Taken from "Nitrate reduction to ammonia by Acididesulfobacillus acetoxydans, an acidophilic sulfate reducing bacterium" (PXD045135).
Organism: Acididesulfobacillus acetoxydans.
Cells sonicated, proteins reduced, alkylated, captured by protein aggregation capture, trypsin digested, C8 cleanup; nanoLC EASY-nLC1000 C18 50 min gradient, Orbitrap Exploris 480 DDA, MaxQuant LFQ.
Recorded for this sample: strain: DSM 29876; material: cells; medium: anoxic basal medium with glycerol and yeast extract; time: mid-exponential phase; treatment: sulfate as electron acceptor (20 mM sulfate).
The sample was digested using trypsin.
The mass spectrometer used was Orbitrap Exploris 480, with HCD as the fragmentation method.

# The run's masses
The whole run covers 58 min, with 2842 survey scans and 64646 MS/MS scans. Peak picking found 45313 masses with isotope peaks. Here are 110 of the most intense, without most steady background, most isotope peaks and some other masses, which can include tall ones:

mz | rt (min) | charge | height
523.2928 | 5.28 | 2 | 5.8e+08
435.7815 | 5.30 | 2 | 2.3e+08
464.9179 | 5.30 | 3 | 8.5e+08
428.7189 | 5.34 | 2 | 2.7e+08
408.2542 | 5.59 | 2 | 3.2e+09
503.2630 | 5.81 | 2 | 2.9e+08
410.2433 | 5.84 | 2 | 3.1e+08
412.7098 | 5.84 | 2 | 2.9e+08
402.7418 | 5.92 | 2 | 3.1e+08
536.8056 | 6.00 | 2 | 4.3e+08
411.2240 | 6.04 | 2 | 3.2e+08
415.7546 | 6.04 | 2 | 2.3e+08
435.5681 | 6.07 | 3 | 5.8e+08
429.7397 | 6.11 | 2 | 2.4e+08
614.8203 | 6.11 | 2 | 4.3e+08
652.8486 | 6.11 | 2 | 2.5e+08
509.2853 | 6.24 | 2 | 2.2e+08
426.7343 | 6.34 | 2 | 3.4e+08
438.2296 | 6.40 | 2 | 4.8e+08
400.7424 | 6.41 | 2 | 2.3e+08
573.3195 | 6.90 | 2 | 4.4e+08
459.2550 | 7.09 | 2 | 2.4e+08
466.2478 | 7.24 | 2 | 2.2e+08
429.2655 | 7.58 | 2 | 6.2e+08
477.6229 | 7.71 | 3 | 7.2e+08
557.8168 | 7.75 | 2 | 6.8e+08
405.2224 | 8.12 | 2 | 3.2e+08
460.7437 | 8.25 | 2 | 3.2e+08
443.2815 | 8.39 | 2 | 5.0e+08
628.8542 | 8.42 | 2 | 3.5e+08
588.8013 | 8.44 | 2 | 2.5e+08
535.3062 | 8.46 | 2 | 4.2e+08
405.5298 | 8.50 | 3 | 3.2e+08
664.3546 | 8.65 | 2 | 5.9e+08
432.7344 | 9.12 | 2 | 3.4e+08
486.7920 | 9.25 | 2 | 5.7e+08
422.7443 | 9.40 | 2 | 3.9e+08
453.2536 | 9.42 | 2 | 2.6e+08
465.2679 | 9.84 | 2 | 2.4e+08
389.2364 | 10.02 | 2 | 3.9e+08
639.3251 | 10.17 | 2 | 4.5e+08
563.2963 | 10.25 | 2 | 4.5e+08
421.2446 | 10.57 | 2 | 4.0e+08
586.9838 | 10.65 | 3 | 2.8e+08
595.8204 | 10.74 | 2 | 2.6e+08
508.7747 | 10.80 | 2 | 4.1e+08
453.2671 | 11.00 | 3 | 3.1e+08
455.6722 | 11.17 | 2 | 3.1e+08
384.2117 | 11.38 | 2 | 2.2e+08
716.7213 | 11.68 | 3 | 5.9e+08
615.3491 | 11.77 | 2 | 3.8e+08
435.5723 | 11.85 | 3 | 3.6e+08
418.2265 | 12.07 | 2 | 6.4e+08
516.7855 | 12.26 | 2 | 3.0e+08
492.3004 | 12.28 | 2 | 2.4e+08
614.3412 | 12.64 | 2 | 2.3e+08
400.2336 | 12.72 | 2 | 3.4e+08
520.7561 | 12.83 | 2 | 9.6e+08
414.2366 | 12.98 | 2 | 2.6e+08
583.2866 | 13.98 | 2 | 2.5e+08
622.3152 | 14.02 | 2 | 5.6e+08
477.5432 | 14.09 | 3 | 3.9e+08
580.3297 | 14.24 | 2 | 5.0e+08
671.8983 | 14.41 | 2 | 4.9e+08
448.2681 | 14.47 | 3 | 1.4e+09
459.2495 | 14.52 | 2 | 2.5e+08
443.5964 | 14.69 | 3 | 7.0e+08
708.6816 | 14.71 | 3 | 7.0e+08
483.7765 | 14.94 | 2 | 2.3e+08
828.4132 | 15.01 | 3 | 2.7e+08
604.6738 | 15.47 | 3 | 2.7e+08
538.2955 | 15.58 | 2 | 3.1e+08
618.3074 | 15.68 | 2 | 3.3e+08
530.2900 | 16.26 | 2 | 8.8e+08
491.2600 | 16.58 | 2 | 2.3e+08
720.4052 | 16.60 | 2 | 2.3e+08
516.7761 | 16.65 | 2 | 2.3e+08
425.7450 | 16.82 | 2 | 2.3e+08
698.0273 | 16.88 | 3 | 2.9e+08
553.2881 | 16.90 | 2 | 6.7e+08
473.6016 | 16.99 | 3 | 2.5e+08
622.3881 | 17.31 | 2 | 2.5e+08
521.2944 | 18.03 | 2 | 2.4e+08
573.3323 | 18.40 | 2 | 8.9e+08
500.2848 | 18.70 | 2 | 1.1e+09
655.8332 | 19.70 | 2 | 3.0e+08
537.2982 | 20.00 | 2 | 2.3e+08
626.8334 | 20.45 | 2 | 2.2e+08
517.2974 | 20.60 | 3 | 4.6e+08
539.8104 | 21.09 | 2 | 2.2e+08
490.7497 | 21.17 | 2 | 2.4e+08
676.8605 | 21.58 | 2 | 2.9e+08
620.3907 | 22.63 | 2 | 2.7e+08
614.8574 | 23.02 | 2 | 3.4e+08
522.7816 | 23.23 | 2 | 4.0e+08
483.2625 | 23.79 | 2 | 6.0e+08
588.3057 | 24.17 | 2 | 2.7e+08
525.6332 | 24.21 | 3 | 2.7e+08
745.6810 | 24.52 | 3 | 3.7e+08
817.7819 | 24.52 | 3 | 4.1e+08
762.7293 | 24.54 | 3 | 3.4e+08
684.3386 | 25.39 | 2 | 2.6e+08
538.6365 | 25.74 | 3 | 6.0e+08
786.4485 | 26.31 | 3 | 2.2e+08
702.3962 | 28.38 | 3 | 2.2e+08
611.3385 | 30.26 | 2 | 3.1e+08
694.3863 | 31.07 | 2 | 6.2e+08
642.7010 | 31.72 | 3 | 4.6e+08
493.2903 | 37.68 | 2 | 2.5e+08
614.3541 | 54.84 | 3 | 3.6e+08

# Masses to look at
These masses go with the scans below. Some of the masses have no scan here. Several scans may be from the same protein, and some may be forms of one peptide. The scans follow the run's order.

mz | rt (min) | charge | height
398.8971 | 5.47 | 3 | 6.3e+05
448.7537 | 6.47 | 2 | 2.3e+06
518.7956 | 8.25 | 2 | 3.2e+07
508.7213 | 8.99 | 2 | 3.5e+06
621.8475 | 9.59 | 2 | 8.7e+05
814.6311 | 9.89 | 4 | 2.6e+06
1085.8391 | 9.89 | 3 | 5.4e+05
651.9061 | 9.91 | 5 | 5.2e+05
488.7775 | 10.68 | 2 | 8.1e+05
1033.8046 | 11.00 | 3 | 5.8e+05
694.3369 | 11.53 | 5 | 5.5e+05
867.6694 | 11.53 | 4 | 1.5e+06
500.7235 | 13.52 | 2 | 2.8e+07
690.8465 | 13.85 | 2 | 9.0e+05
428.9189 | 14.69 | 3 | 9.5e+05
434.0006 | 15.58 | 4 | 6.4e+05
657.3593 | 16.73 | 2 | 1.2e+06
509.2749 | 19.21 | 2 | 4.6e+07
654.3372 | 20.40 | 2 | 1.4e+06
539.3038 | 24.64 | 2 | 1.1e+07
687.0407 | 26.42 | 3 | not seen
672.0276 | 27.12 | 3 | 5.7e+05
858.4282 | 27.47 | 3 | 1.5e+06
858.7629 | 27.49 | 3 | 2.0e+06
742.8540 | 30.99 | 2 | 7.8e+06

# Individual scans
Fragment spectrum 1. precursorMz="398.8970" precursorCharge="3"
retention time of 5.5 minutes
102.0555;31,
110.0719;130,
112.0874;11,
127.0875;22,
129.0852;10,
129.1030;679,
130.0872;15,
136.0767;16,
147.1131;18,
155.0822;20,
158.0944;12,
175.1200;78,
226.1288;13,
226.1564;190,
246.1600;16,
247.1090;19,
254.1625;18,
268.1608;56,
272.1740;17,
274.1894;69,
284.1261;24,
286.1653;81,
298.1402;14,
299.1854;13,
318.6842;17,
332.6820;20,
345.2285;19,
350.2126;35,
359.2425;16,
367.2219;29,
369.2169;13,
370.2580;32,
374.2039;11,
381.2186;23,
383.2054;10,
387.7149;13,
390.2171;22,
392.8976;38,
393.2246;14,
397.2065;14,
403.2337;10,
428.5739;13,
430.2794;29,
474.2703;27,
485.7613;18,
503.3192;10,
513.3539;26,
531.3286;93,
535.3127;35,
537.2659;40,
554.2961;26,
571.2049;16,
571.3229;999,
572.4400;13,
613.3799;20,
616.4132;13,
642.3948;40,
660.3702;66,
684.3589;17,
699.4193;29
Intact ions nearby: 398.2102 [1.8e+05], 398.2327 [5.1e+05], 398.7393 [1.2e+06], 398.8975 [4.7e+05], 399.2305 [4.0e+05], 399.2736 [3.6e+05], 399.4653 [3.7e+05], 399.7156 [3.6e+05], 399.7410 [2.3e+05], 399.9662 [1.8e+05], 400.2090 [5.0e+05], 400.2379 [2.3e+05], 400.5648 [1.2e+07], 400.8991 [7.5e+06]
Interpreted peaks:
- 175.12: y1
- 246.16: y2
- 359.24: y3
- 430.28: y4
- 531.33: y5
- 660.37: y6
- 299.19: b3
- 535.31: b5
- 268.16: b5++
- 332.68: b6++
- 383.21: b7++
- 158.09: y1-NH3
- 390.22: y7-H2O++
- 374.20: b7-H2O++
- 392.90: prec-H2O+++
- 393.22: prec-NH3+++
- 102.06: E immonium
- 110.07: H immonium
- 112.09: R-NH3 immonium
Putative peptide: RAAVHETALAR
How sure: firm, 99%

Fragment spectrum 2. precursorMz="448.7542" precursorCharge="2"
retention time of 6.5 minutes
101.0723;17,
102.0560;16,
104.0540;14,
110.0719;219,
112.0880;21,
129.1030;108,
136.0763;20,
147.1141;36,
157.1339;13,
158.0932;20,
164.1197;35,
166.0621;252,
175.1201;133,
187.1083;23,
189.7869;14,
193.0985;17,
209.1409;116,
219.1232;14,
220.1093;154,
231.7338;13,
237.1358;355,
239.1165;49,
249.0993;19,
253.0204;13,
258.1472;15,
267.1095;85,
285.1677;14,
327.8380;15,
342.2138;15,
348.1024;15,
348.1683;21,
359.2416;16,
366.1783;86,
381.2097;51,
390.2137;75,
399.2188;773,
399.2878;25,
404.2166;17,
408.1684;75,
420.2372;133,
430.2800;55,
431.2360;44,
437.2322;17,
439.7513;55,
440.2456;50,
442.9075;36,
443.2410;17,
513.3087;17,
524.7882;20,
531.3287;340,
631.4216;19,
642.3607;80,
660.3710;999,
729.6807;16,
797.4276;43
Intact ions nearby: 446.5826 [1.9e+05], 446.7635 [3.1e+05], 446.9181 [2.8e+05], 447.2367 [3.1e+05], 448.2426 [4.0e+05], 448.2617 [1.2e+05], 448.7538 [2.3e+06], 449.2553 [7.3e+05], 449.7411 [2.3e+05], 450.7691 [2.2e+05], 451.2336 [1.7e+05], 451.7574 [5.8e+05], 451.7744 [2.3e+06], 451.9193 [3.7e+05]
Relative to scan 1, this peptide measures about 298.18 Da lighter. The peaks in common include scan 1's y1, y3, y4, y5 and y6. Moved by the same mass: that scan's b5 to 237.14 (b2 here).
Interpreted peaks:
- 175.12: y1
- 359.24: y3
- 430.28: y4
- 531.33: y5
- 660.37: y6
- 797.43: y7
- 399.22: y7++
- 237.14: b2
- 366.18: b3
- 158.09: y1-NH3
- 342.21: y3-NH3
- 642.36: y6-H2O
- 390.21: y7-H2O++
- 219.12: b2-H2O
- 348.17: b3-H2O
- 209.14: a2
- 439.75: prec-H2O++
- 239.12: internal-HE-CO
- 249.10: internal-HE-H2O
- 267.11: internal-HE
- 102.06: E immonium
- 110.07: H immonium
- 112.09: R-NH3 immonium
Putative peptide: VHETALAR
How sure: firm, 99%

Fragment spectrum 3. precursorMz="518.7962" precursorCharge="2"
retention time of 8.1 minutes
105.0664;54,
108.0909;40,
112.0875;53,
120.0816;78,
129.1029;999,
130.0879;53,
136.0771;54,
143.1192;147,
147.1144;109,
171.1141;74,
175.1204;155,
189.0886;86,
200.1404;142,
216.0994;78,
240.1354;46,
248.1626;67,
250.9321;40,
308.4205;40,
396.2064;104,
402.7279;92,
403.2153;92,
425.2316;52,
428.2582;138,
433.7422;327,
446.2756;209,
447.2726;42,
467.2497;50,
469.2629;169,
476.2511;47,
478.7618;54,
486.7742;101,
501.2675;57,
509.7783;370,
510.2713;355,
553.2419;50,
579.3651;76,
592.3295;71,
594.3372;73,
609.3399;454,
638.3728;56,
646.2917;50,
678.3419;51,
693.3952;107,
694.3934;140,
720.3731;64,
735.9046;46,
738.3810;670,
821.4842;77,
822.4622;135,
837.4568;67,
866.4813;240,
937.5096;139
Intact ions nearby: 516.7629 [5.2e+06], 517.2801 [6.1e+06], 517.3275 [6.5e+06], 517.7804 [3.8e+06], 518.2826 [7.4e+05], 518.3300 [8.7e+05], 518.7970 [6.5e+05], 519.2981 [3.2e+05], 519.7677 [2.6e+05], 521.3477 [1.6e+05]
Interpreted peaks:
- 175.12: y1
- 446.28: y4
- 609.34: y5
- 738.38: y6
- 866.48: y7
- 433.74: y7++
- 937.51: y8
- 469.26: y8++
- 171.11: b2
- 428.26: b4
- 720.37: y6-H2O
- 425.23: y7-NH3++
- 143.12: a2
- 200.14: internal-AK
- 112.09: R-NH3 immonium
- 136.08: Y immonium
Putative peptide: VAKEYGITR
How sure: firm, 99%

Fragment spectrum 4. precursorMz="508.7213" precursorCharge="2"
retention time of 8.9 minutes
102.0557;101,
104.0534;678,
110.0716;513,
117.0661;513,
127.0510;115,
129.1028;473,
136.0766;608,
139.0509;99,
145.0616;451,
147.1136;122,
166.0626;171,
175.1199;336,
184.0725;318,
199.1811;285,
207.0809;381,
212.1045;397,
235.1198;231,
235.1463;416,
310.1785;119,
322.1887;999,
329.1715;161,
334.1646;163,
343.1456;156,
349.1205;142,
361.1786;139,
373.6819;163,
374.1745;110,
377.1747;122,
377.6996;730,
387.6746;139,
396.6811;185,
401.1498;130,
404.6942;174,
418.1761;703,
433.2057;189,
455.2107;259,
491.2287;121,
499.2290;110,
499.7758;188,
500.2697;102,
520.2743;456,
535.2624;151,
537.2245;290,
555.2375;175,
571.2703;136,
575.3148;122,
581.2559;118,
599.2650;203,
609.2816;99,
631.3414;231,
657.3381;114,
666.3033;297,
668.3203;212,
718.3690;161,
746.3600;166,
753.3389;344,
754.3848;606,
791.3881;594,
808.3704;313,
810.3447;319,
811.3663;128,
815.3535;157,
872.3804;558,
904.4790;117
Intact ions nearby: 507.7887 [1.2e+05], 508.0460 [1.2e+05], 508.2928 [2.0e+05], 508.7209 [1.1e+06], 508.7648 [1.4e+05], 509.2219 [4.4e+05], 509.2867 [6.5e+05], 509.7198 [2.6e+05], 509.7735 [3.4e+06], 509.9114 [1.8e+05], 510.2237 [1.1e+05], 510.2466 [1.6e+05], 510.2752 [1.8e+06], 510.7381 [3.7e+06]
Interpreted peaks:
- 207.08: y2
- 418.18: y4
- 555.24: y5
- 668.32: y6
- 815.35: y7
- 872.38: y8
- 145.06: b2
- 349.12: b4
- 599.27: b6
- 401.15: y4-NH3
- 127.05: b2-H2O
- 184.07: b3-H2O
- 535.26: b6-CH4SO
- 581.26: b6-H2O
- 746.36: b8-CH4SO
- 396.68: b8-H2O++
- 117.07: a2
- 571.27: a6
- 343.15: internal-PNM
- 455.21: internal-GM(+15.99)IH
- 104.05: M immonium
- 110.07: H immonium
Putative peptide: GSGM(+15.99)IHPNMG
How sure: firm, 99%

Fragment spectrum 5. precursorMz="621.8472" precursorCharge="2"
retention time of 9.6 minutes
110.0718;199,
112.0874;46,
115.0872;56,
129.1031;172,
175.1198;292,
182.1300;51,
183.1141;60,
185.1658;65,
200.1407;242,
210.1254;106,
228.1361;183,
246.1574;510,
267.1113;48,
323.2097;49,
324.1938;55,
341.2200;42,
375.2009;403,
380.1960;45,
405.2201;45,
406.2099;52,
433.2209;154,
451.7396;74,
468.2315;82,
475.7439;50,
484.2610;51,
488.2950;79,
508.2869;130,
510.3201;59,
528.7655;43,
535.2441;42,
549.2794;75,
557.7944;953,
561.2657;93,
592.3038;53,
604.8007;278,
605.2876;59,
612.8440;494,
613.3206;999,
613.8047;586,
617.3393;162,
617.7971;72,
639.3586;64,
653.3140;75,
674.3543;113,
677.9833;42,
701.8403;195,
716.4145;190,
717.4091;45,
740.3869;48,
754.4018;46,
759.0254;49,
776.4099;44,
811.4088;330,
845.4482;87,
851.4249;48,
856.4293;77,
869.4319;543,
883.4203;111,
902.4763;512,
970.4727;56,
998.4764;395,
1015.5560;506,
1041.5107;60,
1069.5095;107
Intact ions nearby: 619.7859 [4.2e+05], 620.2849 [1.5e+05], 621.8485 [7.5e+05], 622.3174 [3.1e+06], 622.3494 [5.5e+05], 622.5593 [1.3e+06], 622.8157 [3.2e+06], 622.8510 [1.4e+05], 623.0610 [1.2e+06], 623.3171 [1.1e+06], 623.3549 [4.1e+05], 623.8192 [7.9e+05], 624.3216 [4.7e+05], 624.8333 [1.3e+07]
Interpreted peaks:
- 175.12: y1
- 488.30: y5
- 617.34: y6
- 716.41: y7
- 845.45: y8
- 902.48: y9
- 451.74: y9++
- 1015.56: y10
- 508.29: y10++
- 228.14: b2
- 341.22: b3
- 210.13: b2-H2O
- 323.21: b3-H2O
- 324.19: b3-NH3
- 200.14: a2
- 612.84: prec-H2O++
- 112.09: R-NH3 immonium
Putative peptide: QVIGEVEAGGKR
How sure: firm, 99%
Likely interfering peptide: EFRHLADEAR, charge 2, m/z 622.32; its peaks: y2 246.16, y3 375.20, b3 433.22, y5 561.27, y6 674.35, b6 754.40, y7 811.41, b7 869.43, b8 998.48, b9 1069.51

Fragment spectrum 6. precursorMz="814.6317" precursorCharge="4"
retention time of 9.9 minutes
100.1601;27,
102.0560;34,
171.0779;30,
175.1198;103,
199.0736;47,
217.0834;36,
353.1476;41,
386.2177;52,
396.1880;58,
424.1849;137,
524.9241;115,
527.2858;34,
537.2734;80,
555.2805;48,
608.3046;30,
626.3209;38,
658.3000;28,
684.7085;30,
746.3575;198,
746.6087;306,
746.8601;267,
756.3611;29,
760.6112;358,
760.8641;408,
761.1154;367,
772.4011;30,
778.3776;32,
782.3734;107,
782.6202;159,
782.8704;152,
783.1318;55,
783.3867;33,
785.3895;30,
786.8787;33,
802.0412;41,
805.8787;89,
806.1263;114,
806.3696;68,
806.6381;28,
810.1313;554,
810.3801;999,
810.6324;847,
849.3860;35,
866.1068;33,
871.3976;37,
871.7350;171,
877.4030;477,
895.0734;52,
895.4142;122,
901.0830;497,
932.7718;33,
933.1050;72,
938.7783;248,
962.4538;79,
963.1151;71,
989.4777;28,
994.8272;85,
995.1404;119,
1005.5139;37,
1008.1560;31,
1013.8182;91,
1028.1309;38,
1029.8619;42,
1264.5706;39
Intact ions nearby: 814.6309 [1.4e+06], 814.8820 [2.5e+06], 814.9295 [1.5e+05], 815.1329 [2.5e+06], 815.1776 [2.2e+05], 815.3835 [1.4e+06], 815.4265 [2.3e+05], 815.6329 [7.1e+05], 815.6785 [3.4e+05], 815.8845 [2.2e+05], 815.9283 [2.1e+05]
Interpreted peaks:
- 175.12: y1
- 386.22: y7++
- 786.88: y14++
- 524.92: y14+++
- 802.04: y22+++
- 877.40: y24+++
- 901.08: y25+++
- 938.78: y26+++
- 962.45: y27+++
- 746.36: y28++++
- 1013.82: y29+++
- 760.61: y29++++
- 782.37: y30++++
- 217.08: b2
- 555.28: b6
- 626.32: b7
- 199.07: b2-H2O
- 353.15: b4-H2O
- 424.18: b5-H2O
- 537.27: b6-H2O
- 608.30: b7-H2O
- 102.06: a1
- 527.29: a6
- 810.13: prec-H2O++++
- 810.38: prec-NH3++++
- 746.61: y28++++ 13C
- 746.86: y28++++ 13C2
- 760.86: y29++++ 13C
- 761.12: y29++++ 13C2
- 782.62: y30++++ 13C
- 782.87: y30++++ 13C2
- 810.63: prec-NH3++++ 13C
Putative peptide: ESGPALAPEERSGEASDSEGRNEEASNPARR
How sure: good, 90%

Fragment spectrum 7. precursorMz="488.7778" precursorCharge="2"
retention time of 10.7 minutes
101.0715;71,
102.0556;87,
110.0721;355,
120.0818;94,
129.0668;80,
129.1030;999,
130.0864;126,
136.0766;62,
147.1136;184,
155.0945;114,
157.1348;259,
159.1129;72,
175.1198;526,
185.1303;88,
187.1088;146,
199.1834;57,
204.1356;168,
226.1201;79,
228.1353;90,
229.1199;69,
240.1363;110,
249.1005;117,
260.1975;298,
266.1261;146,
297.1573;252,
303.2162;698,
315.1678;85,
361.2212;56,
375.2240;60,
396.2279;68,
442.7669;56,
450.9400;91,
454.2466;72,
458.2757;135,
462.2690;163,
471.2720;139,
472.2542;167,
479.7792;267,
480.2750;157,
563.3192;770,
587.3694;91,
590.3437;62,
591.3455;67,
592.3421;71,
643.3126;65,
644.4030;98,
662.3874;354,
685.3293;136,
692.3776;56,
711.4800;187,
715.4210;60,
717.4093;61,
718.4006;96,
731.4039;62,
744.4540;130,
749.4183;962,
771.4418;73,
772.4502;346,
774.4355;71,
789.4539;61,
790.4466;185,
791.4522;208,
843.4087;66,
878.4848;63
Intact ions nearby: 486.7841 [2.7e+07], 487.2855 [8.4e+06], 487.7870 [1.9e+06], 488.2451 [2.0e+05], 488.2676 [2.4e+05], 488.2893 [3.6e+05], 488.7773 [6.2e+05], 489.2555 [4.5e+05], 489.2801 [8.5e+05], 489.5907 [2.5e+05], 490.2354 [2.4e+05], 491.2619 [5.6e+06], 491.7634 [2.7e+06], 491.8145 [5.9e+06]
Interpreted peaks:
- 175.12: y1
- 361.22: y3
- 462.27: y4
- 563.32: y5
- 662.39: y6
- 749.42: y7
- 129.07: b2
- 228.14: b3
- 315.17: b4
- 731.40: y7-H2O
- 297.16: b4-H2O
- 396.23: b5-H2O
- 101.07: a2
Putative peptide: AGVSVTTVSR
How sure: firm, 99%

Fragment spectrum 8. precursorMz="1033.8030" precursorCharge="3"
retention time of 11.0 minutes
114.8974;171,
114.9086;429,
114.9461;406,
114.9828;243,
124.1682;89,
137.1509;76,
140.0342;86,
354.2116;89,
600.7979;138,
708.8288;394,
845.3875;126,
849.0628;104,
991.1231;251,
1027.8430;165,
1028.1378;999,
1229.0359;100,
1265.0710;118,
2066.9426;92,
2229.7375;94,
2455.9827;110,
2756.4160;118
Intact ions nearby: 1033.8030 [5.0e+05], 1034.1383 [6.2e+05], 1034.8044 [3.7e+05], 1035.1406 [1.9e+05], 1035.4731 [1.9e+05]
Interpreted peaks:
- 600.80: y11++
- 708.83: y13++
- 845.39: y16++
- 1229.04: y23-NH3++
- 1028.14: prec-NH3+++
Putative peptide: ESGPALAPEERSGEASDSEGRNEEASNPAR
How sure: tentative, 60%
Not ruled out: something unlisted [tentative, 40%]

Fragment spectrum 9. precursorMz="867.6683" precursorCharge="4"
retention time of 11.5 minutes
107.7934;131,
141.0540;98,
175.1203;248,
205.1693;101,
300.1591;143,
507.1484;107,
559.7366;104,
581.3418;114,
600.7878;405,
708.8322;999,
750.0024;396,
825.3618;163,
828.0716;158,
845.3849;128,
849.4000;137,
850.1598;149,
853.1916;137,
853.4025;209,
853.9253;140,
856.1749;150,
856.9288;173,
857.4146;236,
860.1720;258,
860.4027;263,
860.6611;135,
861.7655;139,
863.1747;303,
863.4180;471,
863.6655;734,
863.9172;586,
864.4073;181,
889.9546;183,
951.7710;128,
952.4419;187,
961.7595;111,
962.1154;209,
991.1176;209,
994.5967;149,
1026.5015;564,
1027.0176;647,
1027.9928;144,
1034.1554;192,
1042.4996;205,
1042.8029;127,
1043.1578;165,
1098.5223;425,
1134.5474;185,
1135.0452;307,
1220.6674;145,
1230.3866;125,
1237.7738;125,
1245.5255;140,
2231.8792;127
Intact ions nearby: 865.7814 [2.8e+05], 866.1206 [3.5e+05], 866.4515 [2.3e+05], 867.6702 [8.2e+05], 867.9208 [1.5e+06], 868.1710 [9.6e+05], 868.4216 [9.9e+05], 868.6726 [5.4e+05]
Interpreted peaks:
- 175.12: y1
- 600.79: y11++
- 708.83: y13++
- 845.38: y16++
- 750.00: y21+++
- 825.36: y23+++
- 961.76: y28+++
- 1220.67: b12
- 889.95: b17++
- 1026.50: b20++
- 1134.55: b22++
- 951.77: b27+++
- 1042.50: b30+++
- 1098.52: b32+++
- 863.17: prec-H2O++++
- 863.42: prec-NH3++++
- 863.67: prec-NH3++++ 13C
- 863.92: prec-NH3++++ 13C2
- 1135.05: b22++ 13C
Putative peptide: VLRESGPALAPEERSGEASDSEGRNEEASNPAR
How sure: good, 90%

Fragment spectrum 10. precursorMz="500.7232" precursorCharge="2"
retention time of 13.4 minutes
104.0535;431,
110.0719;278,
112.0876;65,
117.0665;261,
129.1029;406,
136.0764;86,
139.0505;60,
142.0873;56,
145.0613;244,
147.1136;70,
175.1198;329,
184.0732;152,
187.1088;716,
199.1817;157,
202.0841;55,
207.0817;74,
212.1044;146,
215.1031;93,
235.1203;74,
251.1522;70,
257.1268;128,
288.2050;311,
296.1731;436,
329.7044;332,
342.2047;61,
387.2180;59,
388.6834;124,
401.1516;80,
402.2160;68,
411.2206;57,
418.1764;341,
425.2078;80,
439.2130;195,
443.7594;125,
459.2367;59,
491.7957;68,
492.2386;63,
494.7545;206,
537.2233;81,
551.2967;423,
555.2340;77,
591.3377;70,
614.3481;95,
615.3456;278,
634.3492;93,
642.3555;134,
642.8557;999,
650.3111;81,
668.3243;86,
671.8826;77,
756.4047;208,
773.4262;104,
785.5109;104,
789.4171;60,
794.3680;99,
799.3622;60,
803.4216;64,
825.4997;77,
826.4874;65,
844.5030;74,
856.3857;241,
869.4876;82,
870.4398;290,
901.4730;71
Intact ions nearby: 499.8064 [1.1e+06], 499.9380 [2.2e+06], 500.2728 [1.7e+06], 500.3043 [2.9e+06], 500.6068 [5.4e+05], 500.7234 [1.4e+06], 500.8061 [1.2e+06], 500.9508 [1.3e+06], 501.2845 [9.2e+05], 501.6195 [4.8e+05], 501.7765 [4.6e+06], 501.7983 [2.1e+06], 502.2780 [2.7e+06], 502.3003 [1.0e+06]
Against scan 4, this peptide measures about 16.00 Da lighter. The peaks in common include that scan's b2, y2, y4, y5 and y6. Shifted by that mass: that scan's y7 to 799.36, y8 to 856.39.
Interpreted peaks:
- 207.08: y2
- 418.18: y4
- 555.23: y5
- 668.32: y6
- 799.36: y7
- 856.39: y8
- 145.06: b2
- 202.08: b3
- 794.37: b8
- 401.15: y4-NH3
- 184.07: b3-H2O
- 388.68: b8-H2O++
- 117.07: a2
- 439.21: internal-GMIH
- 104.05: M immonium
- 110.07: H immonium
Putative peptide: GSGMIHPNMG
How sure: firm, 99%

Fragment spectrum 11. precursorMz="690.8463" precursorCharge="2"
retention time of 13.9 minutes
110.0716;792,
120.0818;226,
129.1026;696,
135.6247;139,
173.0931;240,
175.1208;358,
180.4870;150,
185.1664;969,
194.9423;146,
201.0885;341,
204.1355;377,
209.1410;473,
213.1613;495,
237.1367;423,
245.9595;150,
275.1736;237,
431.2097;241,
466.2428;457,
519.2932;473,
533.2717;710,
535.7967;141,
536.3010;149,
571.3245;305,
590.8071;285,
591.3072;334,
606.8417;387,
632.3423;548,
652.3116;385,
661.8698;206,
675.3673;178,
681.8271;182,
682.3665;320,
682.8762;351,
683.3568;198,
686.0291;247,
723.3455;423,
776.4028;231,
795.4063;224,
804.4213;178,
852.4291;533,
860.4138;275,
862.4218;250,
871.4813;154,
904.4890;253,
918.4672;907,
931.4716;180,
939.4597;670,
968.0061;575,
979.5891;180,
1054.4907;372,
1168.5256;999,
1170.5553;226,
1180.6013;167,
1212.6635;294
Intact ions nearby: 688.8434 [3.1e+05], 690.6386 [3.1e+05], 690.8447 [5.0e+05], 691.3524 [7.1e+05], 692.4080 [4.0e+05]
Interpreted peaks:
- 175.12: y1
- 533.27: y5
- 632.34: y6
- 795.41: y7
- 852.43: y8
- 939.46: y9
- 1054.49: y10
- 1168.53: y11
- 213.16: b2
- 185.17: a2
Putative peptide: VINDSGYVGETAR
How sure: firm, 99%
Likely interfering peptide: HVLVRHEQAAAHAADGYAR, charge 3, m/z 691.36; its peaks: b2 237.14, y4 466.24, y6 652.31, y7 723.35, y8 860.41, b11 1212.66

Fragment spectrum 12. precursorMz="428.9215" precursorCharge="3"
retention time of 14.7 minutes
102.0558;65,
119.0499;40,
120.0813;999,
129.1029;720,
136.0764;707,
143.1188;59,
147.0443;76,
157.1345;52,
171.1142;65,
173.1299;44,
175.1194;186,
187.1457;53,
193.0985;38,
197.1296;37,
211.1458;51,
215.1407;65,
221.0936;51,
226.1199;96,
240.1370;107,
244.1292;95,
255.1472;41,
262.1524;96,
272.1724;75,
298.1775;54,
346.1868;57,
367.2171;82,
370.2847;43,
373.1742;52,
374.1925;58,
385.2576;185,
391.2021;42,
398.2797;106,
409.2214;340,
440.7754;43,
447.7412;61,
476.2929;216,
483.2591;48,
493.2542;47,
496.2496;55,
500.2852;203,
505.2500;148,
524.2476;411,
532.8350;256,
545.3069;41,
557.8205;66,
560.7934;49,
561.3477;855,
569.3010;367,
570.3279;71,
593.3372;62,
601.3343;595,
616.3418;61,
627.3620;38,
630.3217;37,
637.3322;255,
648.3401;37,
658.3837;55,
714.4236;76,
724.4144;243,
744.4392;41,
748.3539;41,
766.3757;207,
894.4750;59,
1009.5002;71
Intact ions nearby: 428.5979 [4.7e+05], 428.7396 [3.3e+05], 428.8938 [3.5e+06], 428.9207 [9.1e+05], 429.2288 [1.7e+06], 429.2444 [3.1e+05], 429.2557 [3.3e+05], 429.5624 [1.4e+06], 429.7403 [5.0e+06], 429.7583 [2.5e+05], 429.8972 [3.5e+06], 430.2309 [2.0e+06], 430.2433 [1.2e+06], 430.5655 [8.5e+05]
Interpreted peaks:
- 175.12: y1
- 545.31: y5
- 616.34: y6
- 744.44: y7
- 557.82: y11++
- 593.34: y12++
- 171.11: b2
- 143.12: a2
- 102.06: E immonium
Putative peptide: VAAGIEKAAAEVR
How sure: good, 90%
Likely interfering peptide: FKDKELDFSR, charge 3, m/z 428.89; its peaks: y2 262.15, b3 391.20, y3 409.22, y4 524.25, y5 637.33, b5 648.34, y6 766.38, y7 894.48, y8 1009.50

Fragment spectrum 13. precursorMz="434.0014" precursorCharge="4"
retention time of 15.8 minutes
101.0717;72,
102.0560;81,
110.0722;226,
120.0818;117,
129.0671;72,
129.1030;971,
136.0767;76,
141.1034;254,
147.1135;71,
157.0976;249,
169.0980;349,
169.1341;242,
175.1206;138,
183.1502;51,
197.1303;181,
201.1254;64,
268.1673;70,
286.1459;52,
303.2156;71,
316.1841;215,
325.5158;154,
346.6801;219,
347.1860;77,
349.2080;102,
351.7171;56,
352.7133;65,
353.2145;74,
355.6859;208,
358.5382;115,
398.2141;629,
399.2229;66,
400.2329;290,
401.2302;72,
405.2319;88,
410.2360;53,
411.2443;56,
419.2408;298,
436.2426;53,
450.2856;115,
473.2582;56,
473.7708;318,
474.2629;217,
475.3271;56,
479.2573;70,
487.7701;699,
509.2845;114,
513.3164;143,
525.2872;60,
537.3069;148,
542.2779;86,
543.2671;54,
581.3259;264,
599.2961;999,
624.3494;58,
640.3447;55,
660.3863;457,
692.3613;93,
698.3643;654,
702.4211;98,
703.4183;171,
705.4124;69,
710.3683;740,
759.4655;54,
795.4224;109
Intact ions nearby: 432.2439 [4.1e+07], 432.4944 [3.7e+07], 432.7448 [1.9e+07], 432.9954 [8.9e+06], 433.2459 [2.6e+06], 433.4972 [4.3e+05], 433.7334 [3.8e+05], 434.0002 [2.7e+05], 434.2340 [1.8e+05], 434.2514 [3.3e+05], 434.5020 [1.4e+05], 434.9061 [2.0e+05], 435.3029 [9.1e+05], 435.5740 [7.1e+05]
Interpreted peaks:
- 175.12: y1
- 400.23: y3
- 513.32: y4
- 660.39: y5
- 474.26: y12+++
- 419.24: b7++
- 487.77: b8++
- 325.52: b8+++
- 537.31: b9++
- 358.54: b9+++
- 410.24: b7-H2O++
- 479.26: b8-NH3++
- 101.07: Q immonium
- 102.06: E immonium
- 110.07: H immonium
- 120.08: F immonium
Putative peptide: RRVPEAQHVFLPQR
How sure: firm, 99%
Likely interfering peptide: APVGFYGR, charge 2, m/z 433.73; its peaks: b2 169.10, b3 268.17, y4 542.28, y5 599.30, y6 698.36, y7 795.42

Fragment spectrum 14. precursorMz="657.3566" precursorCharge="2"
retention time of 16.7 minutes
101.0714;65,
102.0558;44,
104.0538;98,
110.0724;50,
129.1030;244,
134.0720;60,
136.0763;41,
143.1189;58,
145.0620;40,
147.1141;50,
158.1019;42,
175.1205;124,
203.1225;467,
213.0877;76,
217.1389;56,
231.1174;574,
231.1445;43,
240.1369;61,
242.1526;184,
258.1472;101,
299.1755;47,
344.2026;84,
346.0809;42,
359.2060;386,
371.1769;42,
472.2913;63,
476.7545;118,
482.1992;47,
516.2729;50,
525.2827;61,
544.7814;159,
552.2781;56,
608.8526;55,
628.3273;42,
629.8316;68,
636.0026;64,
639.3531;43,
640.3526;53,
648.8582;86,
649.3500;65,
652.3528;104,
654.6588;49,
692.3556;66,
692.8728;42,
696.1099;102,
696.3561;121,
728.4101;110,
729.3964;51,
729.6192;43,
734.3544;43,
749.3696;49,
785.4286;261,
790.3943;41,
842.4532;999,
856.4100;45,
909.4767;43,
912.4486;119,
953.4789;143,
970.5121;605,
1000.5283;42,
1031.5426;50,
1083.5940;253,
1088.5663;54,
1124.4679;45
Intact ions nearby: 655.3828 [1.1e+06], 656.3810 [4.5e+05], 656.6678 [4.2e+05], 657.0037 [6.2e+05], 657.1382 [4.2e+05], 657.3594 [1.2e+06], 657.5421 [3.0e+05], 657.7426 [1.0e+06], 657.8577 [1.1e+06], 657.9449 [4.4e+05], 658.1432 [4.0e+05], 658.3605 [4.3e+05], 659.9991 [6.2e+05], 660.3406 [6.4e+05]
Interpreted peaks:
- 175.12: y1
- 359.21: y3
- 472.29: y4
- 728.41: y7
- 785.43: y8
- 842.45: y9
- 970.51: y10
- 1083.59: y11
- 231.12: b2
- 344.20: b3
- 953.48: y10-NH3
- 476.75: y10-H2O++
- 696.36: b8-H2O
- 203.12: a2
- 242.15: internal-IQ
- 299.18: internal-IQG
- 101.07: Q immonium
- 104.05: M immonium
Putative peptide: MVIQGGAGQIPSR
How sure: firm, 99%

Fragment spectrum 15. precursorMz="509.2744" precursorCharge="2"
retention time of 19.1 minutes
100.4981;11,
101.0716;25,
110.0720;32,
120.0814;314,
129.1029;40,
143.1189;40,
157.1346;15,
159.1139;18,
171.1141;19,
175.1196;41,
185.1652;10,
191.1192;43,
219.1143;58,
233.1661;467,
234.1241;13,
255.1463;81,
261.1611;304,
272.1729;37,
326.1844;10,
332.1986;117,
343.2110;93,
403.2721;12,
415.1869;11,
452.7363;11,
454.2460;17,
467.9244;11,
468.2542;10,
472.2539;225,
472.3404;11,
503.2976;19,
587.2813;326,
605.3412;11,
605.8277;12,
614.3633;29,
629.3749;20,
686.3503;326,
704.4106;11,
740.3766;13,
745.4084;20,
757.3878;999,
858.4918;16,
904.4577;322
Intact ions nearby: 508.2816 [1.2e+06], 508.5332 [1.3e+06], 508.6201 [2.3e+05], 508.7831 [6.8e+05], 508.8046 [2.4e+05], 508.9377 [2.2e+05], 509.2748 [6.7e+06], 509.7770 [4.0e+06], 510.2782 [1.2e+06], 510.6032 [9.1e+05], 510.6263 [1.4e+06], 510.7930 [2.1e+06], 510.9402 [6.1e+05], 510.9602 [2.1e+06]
Interpreted peaks:
- 175.12: y1
- 272.17: y2
- 343.21: y3
- 472.25: y4
- 587.28: y5
- 686.35: y6
- 757.39: y7
- 904.46: y8
- 452.74: y8++
- 261.16: b2
- 332.20: b3
- 255.15: y2-NH3
- 326.18: y3-NH3
- 454.25: y4-H2O
- 233.17: a2
- 143.12: internal-AV-CO
- 171.11: internal-AV
- 191.12: internal-FA-CO
- 219.11: internal-FA
- 415.19: internal-AVDE
- 120.08: F immonium
Putative peptide: IFAVDEAPR
How sure: firm, 99%

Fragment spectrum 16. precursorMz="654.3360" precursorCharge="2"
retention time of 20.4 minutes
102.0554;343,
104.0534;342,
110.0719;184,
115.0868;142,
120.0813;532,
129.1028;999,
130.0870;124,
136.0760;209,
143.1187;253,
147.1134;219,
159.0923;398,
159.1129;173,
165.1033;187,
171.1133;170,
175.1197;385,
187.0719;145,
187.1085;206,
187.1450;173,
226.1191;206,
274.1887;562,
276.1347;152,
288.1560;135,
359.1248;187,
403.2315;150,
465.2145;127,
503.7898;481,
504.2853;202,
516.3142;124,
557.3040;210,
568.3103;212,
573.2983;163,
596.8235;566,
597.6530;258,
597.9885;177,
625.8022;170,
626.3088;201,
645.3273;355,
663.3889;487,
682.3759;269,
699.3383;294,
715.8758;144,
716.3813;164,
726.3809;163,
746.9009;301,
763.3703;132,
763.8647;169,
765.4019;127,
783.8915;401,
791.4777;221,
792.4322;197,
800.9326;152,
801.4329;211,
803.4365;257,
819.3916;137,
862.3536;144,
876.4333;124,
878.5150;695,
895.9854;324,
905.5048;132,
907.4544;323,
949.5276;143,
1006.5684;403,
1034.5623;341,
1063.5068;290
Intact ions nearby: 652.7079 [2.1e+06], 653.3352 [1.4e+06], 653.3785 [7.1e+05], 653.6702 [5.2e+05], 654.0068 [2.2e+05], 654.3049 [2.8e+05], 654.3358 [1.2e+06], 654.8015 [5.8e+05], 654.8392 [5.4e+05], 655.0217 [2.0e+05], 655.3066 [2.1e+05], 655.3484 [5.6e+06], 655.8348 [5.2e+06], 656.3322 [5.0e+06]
Interpreted peaks:
- 175.12: y1
- 274.19: y2
- 403.23: y3
- 516.31: y4
- 663.39: y5
- 791.48: y6
- 878.52: y7
- 1006.57: y9
- 503.79: y9++
- 568.31: y10++
- 596.82: y11++
- 359.12: b4
- 645.33: prec-H2O++
- 102.06: E immonium
- 120.08: F immonium
Putative peptide: DGEGASKFLEVR
How sure: firm, 99%

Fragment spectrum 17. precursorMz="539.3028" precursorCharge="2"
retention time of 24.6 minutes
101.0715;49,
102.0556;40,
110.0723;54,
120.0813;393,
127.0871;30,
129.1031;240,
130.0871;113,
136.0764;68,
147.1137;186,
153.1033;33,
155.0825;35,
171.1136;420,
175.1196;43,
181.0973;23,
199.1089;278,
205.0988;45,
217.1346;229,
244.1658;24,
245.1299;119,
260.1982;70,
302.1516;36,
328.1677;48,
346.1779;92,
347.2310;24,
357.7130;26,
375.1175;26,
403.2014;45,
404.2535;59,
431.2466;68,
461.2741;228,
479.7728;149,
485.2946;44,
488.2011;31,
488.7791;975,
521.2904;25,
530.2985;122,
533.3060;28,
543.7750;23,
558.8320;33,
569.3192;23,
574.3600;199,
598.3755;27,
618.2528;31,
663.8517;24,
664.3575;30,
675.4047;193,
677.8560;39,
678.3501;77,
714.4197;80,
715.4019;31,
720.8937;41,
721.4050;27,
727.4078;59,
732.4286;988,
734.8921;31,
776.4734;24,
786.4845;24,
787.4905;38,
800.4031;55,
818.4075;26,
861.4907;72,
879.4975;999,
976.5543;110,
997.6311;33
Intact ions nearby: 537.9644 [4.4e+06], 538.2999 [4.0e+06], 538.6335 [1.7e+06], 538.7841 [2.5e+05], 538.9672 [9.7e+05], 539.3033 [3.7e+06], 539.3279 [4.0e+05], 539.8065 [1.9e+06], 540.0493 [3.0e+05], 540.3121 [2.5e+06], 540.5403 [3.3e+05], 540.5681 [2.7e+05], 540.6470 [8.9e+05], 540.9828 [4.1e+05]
Interpreted peaks:
- 147.11: y1
- 260.20: y2
- 347.23: y3
- 404.25: y4
- 461.27: y5
- 574.36: y6
- 675.40: y7
- 732.43: y8
- 879.50: y9
- 976.55: y10
- 488.78: y10++
- 199.11: b2
- 346.18: b3
- 403.20: b4
- 818.41: b9
- 129.10: y1-H2O
- 130.09: y1-NH3
- 714.42: y8-H2O
- 715.40: y8-NH3
- 357.71: y8-H2O++
- 861.49: y9-H2O
- 431.25: y9-H2O++
- 479.77: y10-H2O++
- 181.10: b2-H2O
- 328.17: b3-H2O
- 800.40: b9-H2O
- 171.11: a2
- 530.30: prec-H2O++
- 205.10: internal-FG
- 217.13: internal-PF-CO
- 245.13: internal-PF
- 302.15: internal-PFG
- 120.08: F immonium
Putative peptide: TPFGTLGGSLK
How sure: firm, 99%

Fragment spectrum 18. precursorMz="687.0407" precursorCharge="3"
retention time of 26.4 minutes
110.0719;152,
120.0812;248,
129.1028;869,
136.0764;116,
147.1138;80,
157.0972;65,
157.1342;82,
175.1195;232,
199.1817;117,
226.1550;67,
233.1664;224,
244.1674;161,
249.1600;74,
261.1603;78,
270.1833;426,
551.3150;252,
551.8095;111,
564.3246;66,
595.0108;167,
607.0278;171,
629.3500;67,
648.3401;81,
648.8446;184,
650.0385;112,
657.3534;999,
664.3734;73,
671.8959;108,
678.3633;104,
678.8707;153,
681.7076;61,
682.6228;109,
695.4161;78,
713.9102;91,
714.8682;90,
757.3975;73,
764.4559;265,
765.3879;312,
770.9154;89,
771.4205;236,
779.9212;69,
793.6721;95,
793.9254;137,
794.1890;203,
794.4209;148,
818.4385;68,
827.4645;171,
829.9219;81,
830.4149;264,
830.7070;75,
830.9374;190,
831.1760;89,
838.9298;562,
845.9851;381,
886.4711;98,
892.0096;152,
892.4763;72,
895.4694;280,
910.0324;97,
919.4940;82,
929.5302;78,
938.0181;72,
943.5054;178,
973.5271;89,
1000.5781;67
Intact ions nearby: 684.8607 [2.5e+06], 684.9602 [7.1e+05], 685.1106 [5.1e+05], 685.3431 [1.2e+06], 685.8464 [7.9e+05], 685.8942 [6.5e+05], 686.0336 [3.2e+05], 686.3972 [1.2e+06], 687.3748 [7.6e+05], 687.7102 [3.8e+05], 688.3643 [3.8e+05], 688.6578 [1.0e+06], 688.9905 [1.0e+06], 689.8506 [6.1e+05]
Interpreted peaks:
- 175.12: y1
- 551.32: y9++
- 657.35: y11++
- 714.87: y12++
- 765.39: y13++
- 838.93: y14++
- 895.47: y15++
- 157.10: b2
- 270.18: b3
- 648.34: y11-H2O++
- 648.84: y11-NH3++
- 829.92: y14-H2O++
- 830.41: y14-NH3++
- 886.47: y15-H2O++
- 943.51: y16-NH3++
- 129.10: a2
- 233.17: internal-IF-CO
- 261.16: internal-IF
- 120.08: F immonium
Putative peptide: GVIIFTDPDSVGERIRER
How sure: good, 90%

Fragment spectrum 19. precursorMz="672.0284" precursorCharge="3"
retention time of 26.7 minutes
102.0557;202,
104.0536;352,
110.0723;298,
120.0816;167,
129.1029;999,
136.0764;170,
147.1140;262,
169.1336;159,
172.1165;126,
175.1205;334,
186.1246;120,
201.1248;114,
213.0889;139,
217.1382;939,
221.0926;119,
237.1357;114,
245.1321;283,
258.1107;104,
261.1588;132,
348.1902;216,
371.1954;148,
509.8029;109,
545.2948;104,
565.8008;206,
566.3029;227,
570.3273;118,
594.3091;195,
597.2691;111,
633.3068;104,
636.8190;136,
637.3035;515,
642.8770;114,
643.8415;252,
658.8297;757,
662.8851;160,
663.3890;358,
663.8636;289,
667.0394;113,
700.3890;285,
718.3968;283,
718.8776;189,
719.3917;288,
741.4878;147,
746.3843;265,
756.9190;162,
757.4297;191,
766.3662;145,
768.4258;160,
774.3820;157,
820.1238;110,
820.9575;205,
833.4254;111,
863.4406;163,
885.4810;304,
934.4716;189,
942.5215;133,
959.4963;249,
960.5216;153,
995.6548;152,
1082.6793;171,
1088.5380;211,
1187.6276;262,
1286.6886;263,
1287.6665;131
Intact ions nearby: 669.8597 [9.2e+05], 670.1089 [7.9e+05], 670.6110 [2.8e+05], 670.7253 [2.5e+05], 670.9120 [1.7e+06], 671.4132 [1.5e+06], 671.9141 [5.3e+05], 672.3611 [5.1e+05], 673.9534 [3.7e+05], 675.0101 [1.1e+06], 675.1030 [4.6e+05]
Interpreted peaks:
- 175.12: y1
- 774.38: y7
- 959.50: y9
- 1088.54: y10
- 594.31: y11++
- 1286.69: y12
- 643.84: y12++
- 700.39: y13++
- 756.92: y14++
- 820.96: y15++
- 885.48: y16++
- 245.13: b2
- 217.14: a2
- 371.20: internal-IEQ
- 102.06: E immonium
- 104.05: M immonium
Putative peptide: MIEQLIVVEGKNDAEAVR
How sure: firm, 99%

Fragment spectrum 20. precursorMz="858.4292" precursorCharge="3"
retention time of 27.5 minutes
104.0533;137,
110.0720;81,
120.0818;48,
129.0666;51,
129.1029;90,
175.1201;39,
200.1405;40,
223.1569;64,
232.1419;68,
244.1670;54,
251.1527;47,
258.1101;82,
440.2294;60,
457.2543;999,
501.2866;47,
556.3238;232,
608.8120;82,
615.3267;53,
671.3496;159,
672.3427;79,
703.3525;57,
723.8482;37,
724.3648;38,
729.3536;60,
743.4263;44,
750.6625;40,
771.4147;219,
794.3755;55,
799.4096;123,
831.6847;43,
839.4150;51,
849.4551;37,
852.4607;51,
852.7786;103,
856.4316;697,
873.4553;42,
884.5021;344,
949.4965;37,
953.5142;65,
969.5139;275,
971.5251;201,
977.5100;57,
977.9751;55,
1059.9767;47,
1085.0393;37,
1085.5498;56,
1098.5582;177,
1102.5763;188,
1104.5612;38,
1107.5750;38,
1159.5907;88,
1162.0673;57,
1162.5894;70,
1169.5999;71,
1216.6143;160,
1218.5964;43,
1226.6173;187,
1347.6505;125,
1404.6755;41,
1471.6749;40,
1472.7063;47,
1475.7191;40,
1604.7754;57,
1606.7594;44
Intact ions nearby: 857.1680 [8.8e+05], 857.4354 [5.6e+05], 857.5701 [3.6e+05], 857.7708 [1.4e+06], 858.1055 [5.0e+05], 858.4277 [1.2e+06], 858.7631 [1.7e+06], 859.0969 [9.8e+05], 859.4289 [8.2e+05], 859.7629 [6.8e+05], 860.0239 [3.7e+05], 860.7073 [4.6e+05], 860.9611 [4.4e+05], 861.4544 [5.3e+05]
Interpreted peaks:
- 175.12: y1
- 232.14: y2
- 457.25: y4
- 556.32: y5
- 671.35: y6
- 799.41: y7
- 856.43: y8
- 969.51: y9
- 1098.56: y10
- 1169.60: y11
- 1226.62: y12
- 501.29: b5
- 615.33: b6
- 672.34: b7
- 771.41: b8
- 884.50: b9
- 971.53: b10
- 1102.58: b11
- 1159.59: b12
- 1216.61: b13
- 608.81: b13++
- 1347.65: b14
- 1404.68: b15
- 1475.72: b16
- 1604.78: b17
- 440.23: y4-NH3
- 839.42: y8-NH3
- 953.51: b10-H2O
- 1085.55: b11-NH3
- 729.35: b16-H2O++
- 794.38: b17-NH3++
- 129.07: internal-GA
- 258.11: internal-GAE
- 104.05: M immonium
Putative peptide: SASRVNGVISMGGMGAELGQDVPQGR
How sure: firm, 99%

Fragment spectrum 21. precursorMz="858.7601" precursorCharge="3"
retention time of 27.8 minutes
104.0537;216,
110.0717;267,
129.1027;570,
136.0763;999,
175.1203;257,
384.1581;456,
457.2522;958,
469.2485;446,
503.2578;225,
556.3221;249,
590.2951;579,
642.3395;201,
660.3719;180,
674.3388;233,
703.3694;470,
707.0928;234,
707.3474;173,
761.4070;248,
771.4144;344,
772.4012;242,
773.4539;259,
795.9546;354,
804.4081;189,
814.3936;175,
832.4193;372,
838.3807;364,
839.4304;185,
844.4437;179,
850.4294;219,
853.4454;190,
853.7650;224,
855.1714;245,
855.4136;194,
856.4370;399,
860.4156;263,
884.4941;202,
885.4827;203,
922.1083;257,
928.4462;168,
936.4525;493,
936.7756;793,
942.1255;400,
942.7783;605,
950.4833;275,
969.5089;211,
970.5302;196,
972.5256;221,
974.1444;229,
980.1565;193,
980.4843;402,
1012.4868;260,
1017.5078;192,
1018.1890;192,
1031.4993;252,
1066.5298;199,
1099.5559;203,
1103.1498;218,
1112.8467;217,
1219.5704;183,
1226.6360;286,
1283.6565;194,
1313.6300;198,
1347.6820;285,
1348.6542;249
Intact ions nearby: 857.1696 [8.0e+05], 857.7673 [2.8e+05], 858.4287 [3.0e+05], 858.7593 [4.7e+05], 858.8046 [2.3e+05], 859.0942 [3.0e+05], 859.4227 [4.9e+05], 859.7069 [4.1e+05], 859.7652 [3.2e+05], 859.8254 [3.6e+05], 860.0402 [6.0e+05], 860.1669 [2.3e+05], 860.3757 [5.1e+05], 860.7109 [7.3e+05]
Relative to scan 20, the neutral mass is about 0.99 Da heavier. Recurring here: scan 20's y1, y4, y5, y8, y9 and y12. Shifted by that mass: scan 20's b8 to 772.40, b9 to 885.48, b10 to 972.53, b14 to 1348.65.
Interpreted peaks:
- 175.12: y1
- 457.25: y4
- 556.32: y5
- 856.44: y8
- 969.51: y9
- 1226.64: y12
- 772.40: b8
- 885.48: b9
- 972.53: b10
- 1348.65: b14
- 104.05: M immonium
Putative peptide: SASRVN(+0.98)GVISMGGMGAELGQDVPQGR
How sure: fair, 70%
Not ruled out: something unlisted [speculative, 30%]

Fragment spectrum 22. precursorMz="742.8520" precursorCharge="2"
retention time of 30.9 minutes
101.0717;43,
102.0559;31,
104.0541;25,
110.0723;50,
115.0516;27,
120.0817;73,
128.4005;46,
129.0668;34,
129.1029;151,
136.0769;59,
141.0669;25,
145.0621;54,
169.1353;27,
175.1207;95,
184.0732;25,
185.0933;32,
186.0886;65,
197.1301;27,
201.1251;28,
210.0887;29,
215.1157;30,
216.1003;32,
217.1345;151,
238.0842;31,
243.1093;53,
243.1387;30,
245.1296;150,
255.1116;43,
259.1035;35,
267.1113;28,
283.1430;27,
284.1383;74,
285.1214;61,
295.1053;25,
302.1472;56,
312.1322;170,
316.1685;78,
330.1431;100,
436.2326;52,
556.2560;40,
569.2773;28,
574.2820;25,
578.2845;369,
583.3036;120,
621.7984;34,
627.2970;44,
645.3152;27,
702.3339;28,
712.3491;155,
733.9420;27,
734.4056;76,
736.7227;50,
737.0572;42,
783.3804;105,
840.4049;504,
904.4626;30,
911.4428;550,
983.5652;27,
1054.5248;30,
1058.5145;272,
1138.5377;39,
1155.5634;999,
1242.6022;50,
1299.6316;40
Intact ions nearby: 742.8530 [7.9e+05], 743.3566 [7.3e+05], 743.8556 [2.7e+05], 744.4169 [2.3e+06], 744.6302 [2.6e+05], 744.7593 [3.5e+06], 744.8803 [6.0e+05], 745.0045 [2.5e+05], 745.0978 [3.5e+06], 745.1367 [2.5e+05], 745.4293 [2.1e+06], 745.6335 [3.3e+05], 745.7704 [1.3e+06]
Interpreted peaks:
- 175.12: y1
- 436.23: y3
- 583.30: y4
- 712.35: y5
- 783.38: y6
- 840.40: y7
- 911.44: y8
- 1058.51: y9
- 1155.56: y10
- 578.28: y10++
- 1242.60: y11
- 621.80: y11++
- 1299.63: y12
- 115.05: b2
- 186.09: b3
- 243.11: b4
- 330.14: b5
- 645.32: b8
- 702.33: b9
- 1138.54: y10-NH3
- 569.28: y10-H2O++
- 312.13: b5-H2O
- 556.26: b7-H2O
- 627.30: b8-H2O
- 215.12: a4
- 302.15: a5
- 101.07: internal-GA-CO
- 129.07: internal-GA
- 145.06: internal-GS
- 185.09: internal-SP
- 216.10: internal-AGS
- 217.13: internal-PF-CO
- 245.13: internal-PF
- 316.17: internal-PFA
- 102.06: E immonium
- 120.08: F immonium
Putative peptide: GGAGSPFAGAEFFNR
How sure: firm, 99%

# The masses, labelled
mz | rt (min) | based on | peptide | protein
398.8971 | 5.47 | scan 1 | RAAVHETALAR | rnmV
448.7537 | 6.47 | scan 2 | VHETALAR | rnmV
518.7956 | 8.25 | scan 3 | VAKEYGITR | Acetyl-CoA acetyltransferase (A0A8S0WEZ2)
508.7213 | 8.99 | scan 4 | GSGM(+15.99)IHPNMG | argJ
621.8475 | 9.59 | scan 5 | QVIGEVEAGGKR | rnmV
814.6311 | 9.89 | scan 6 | ESGPALAPEERSGEASDSEGRNEEASNPARR | argJ
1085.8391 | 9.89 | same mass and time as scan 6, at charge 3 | ESGPALAPEERSGEASDSEGRNEEASNPARR | argJ
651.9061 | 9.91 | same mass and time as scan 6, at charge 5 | ESGPALAPEERSGEASDSEGRNEEASNPARR | argJ
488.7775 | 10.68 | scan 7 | AGVSVTTVSR | LacI-type HTH domain protein (A0A8S0WQW6)
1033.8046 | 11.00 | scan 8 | ESGPALAPEERSGEASDSEGRNEEASNPAR (uncertain) | argJ, if the peptide is right
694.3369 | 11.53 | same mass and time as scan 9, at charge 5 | VLRESGPALAPEERSGEASDSEGRNEEASNPAR | argJ
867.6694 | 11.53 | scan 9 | VLRESGPALAPEERSGEASDSEGRNEEASNPAR | argJ
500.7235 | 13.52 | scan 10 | GSGMIHPNMG | argJ
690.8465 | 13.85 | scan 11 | VINDSGYVGETAR | LacI-type HTH domain protein (A0A8S0WQW6)
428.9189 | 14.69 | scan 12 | VAAGIEKAAAEVR | argJ
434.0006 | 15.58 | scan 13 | RRVPEAQHVFLPQR | rnmV
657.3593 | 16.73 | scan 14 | MVIQGGAGQIPSR | Acetyl-CoA acetyltransferase (A0A8S0WEZ2)
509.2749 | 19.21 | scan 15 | IFAVDEAPR | Acetyl-CoA acetyltransferase (A0A8S0WEZ2)
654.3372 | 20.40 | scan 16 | DGEGASKFLEVR | argJ
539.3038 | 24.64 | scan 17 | TPFGTLGGSLK | Acetyl-CoA acetyltransferase (A0A8S0WEZ2)
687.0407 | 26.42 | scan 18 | GVIIFTDPDSVGERIRER | rnmV
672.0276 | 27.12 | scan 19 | MIEQLIVVEGKNDAEAVR | rnmV
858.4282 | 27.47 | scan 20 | SASRVNGVISMGGMGAELGQDVPQGR | argJ
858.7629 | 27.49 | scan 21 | SASRVN(+0.98)GVISMGGMGAELGQDVPQGR (uncertain) | argJ, if the peptide is right
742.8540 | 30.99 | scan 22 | GGAGSPFAGAEFFNR | rnmV

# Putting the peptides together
- Scans 1, 2, 5, 13, 18, 19 and 22: 7 peptides of Ribonuclease M5 (rnmV, A0A8S0XUZ1). These scans cover residues 1-18, 50-67, 70-83 and 175-211 of its 211 residues.
- Scans 3, 14, 15 and 17: 4 peptides of Acetyl-CoA acetyltransferase (DEACI_1115, A0A8S0WEZ2). These scans cover residues 12-22, 55-67, 164-172 and 213-221 of its 395 residues.
- Scans 4, 6, 9, 10, 12, 16 and 20: 6 peptides of Arginine biosynthesis bifunctional protein ArgJ (argJ, A0A8S0XAR5). These scans cover residues 3-28, 154-200, 250-259 and 341-352 of its 470 residues. Scans 8 and 21 may belong here too.
- Scans 7 and 11: 2 peptides of LacI-type HTH domain protein (DEACI_0205, A0A8S0WQW6). These scans cover residues 11-33 of its 338 residues.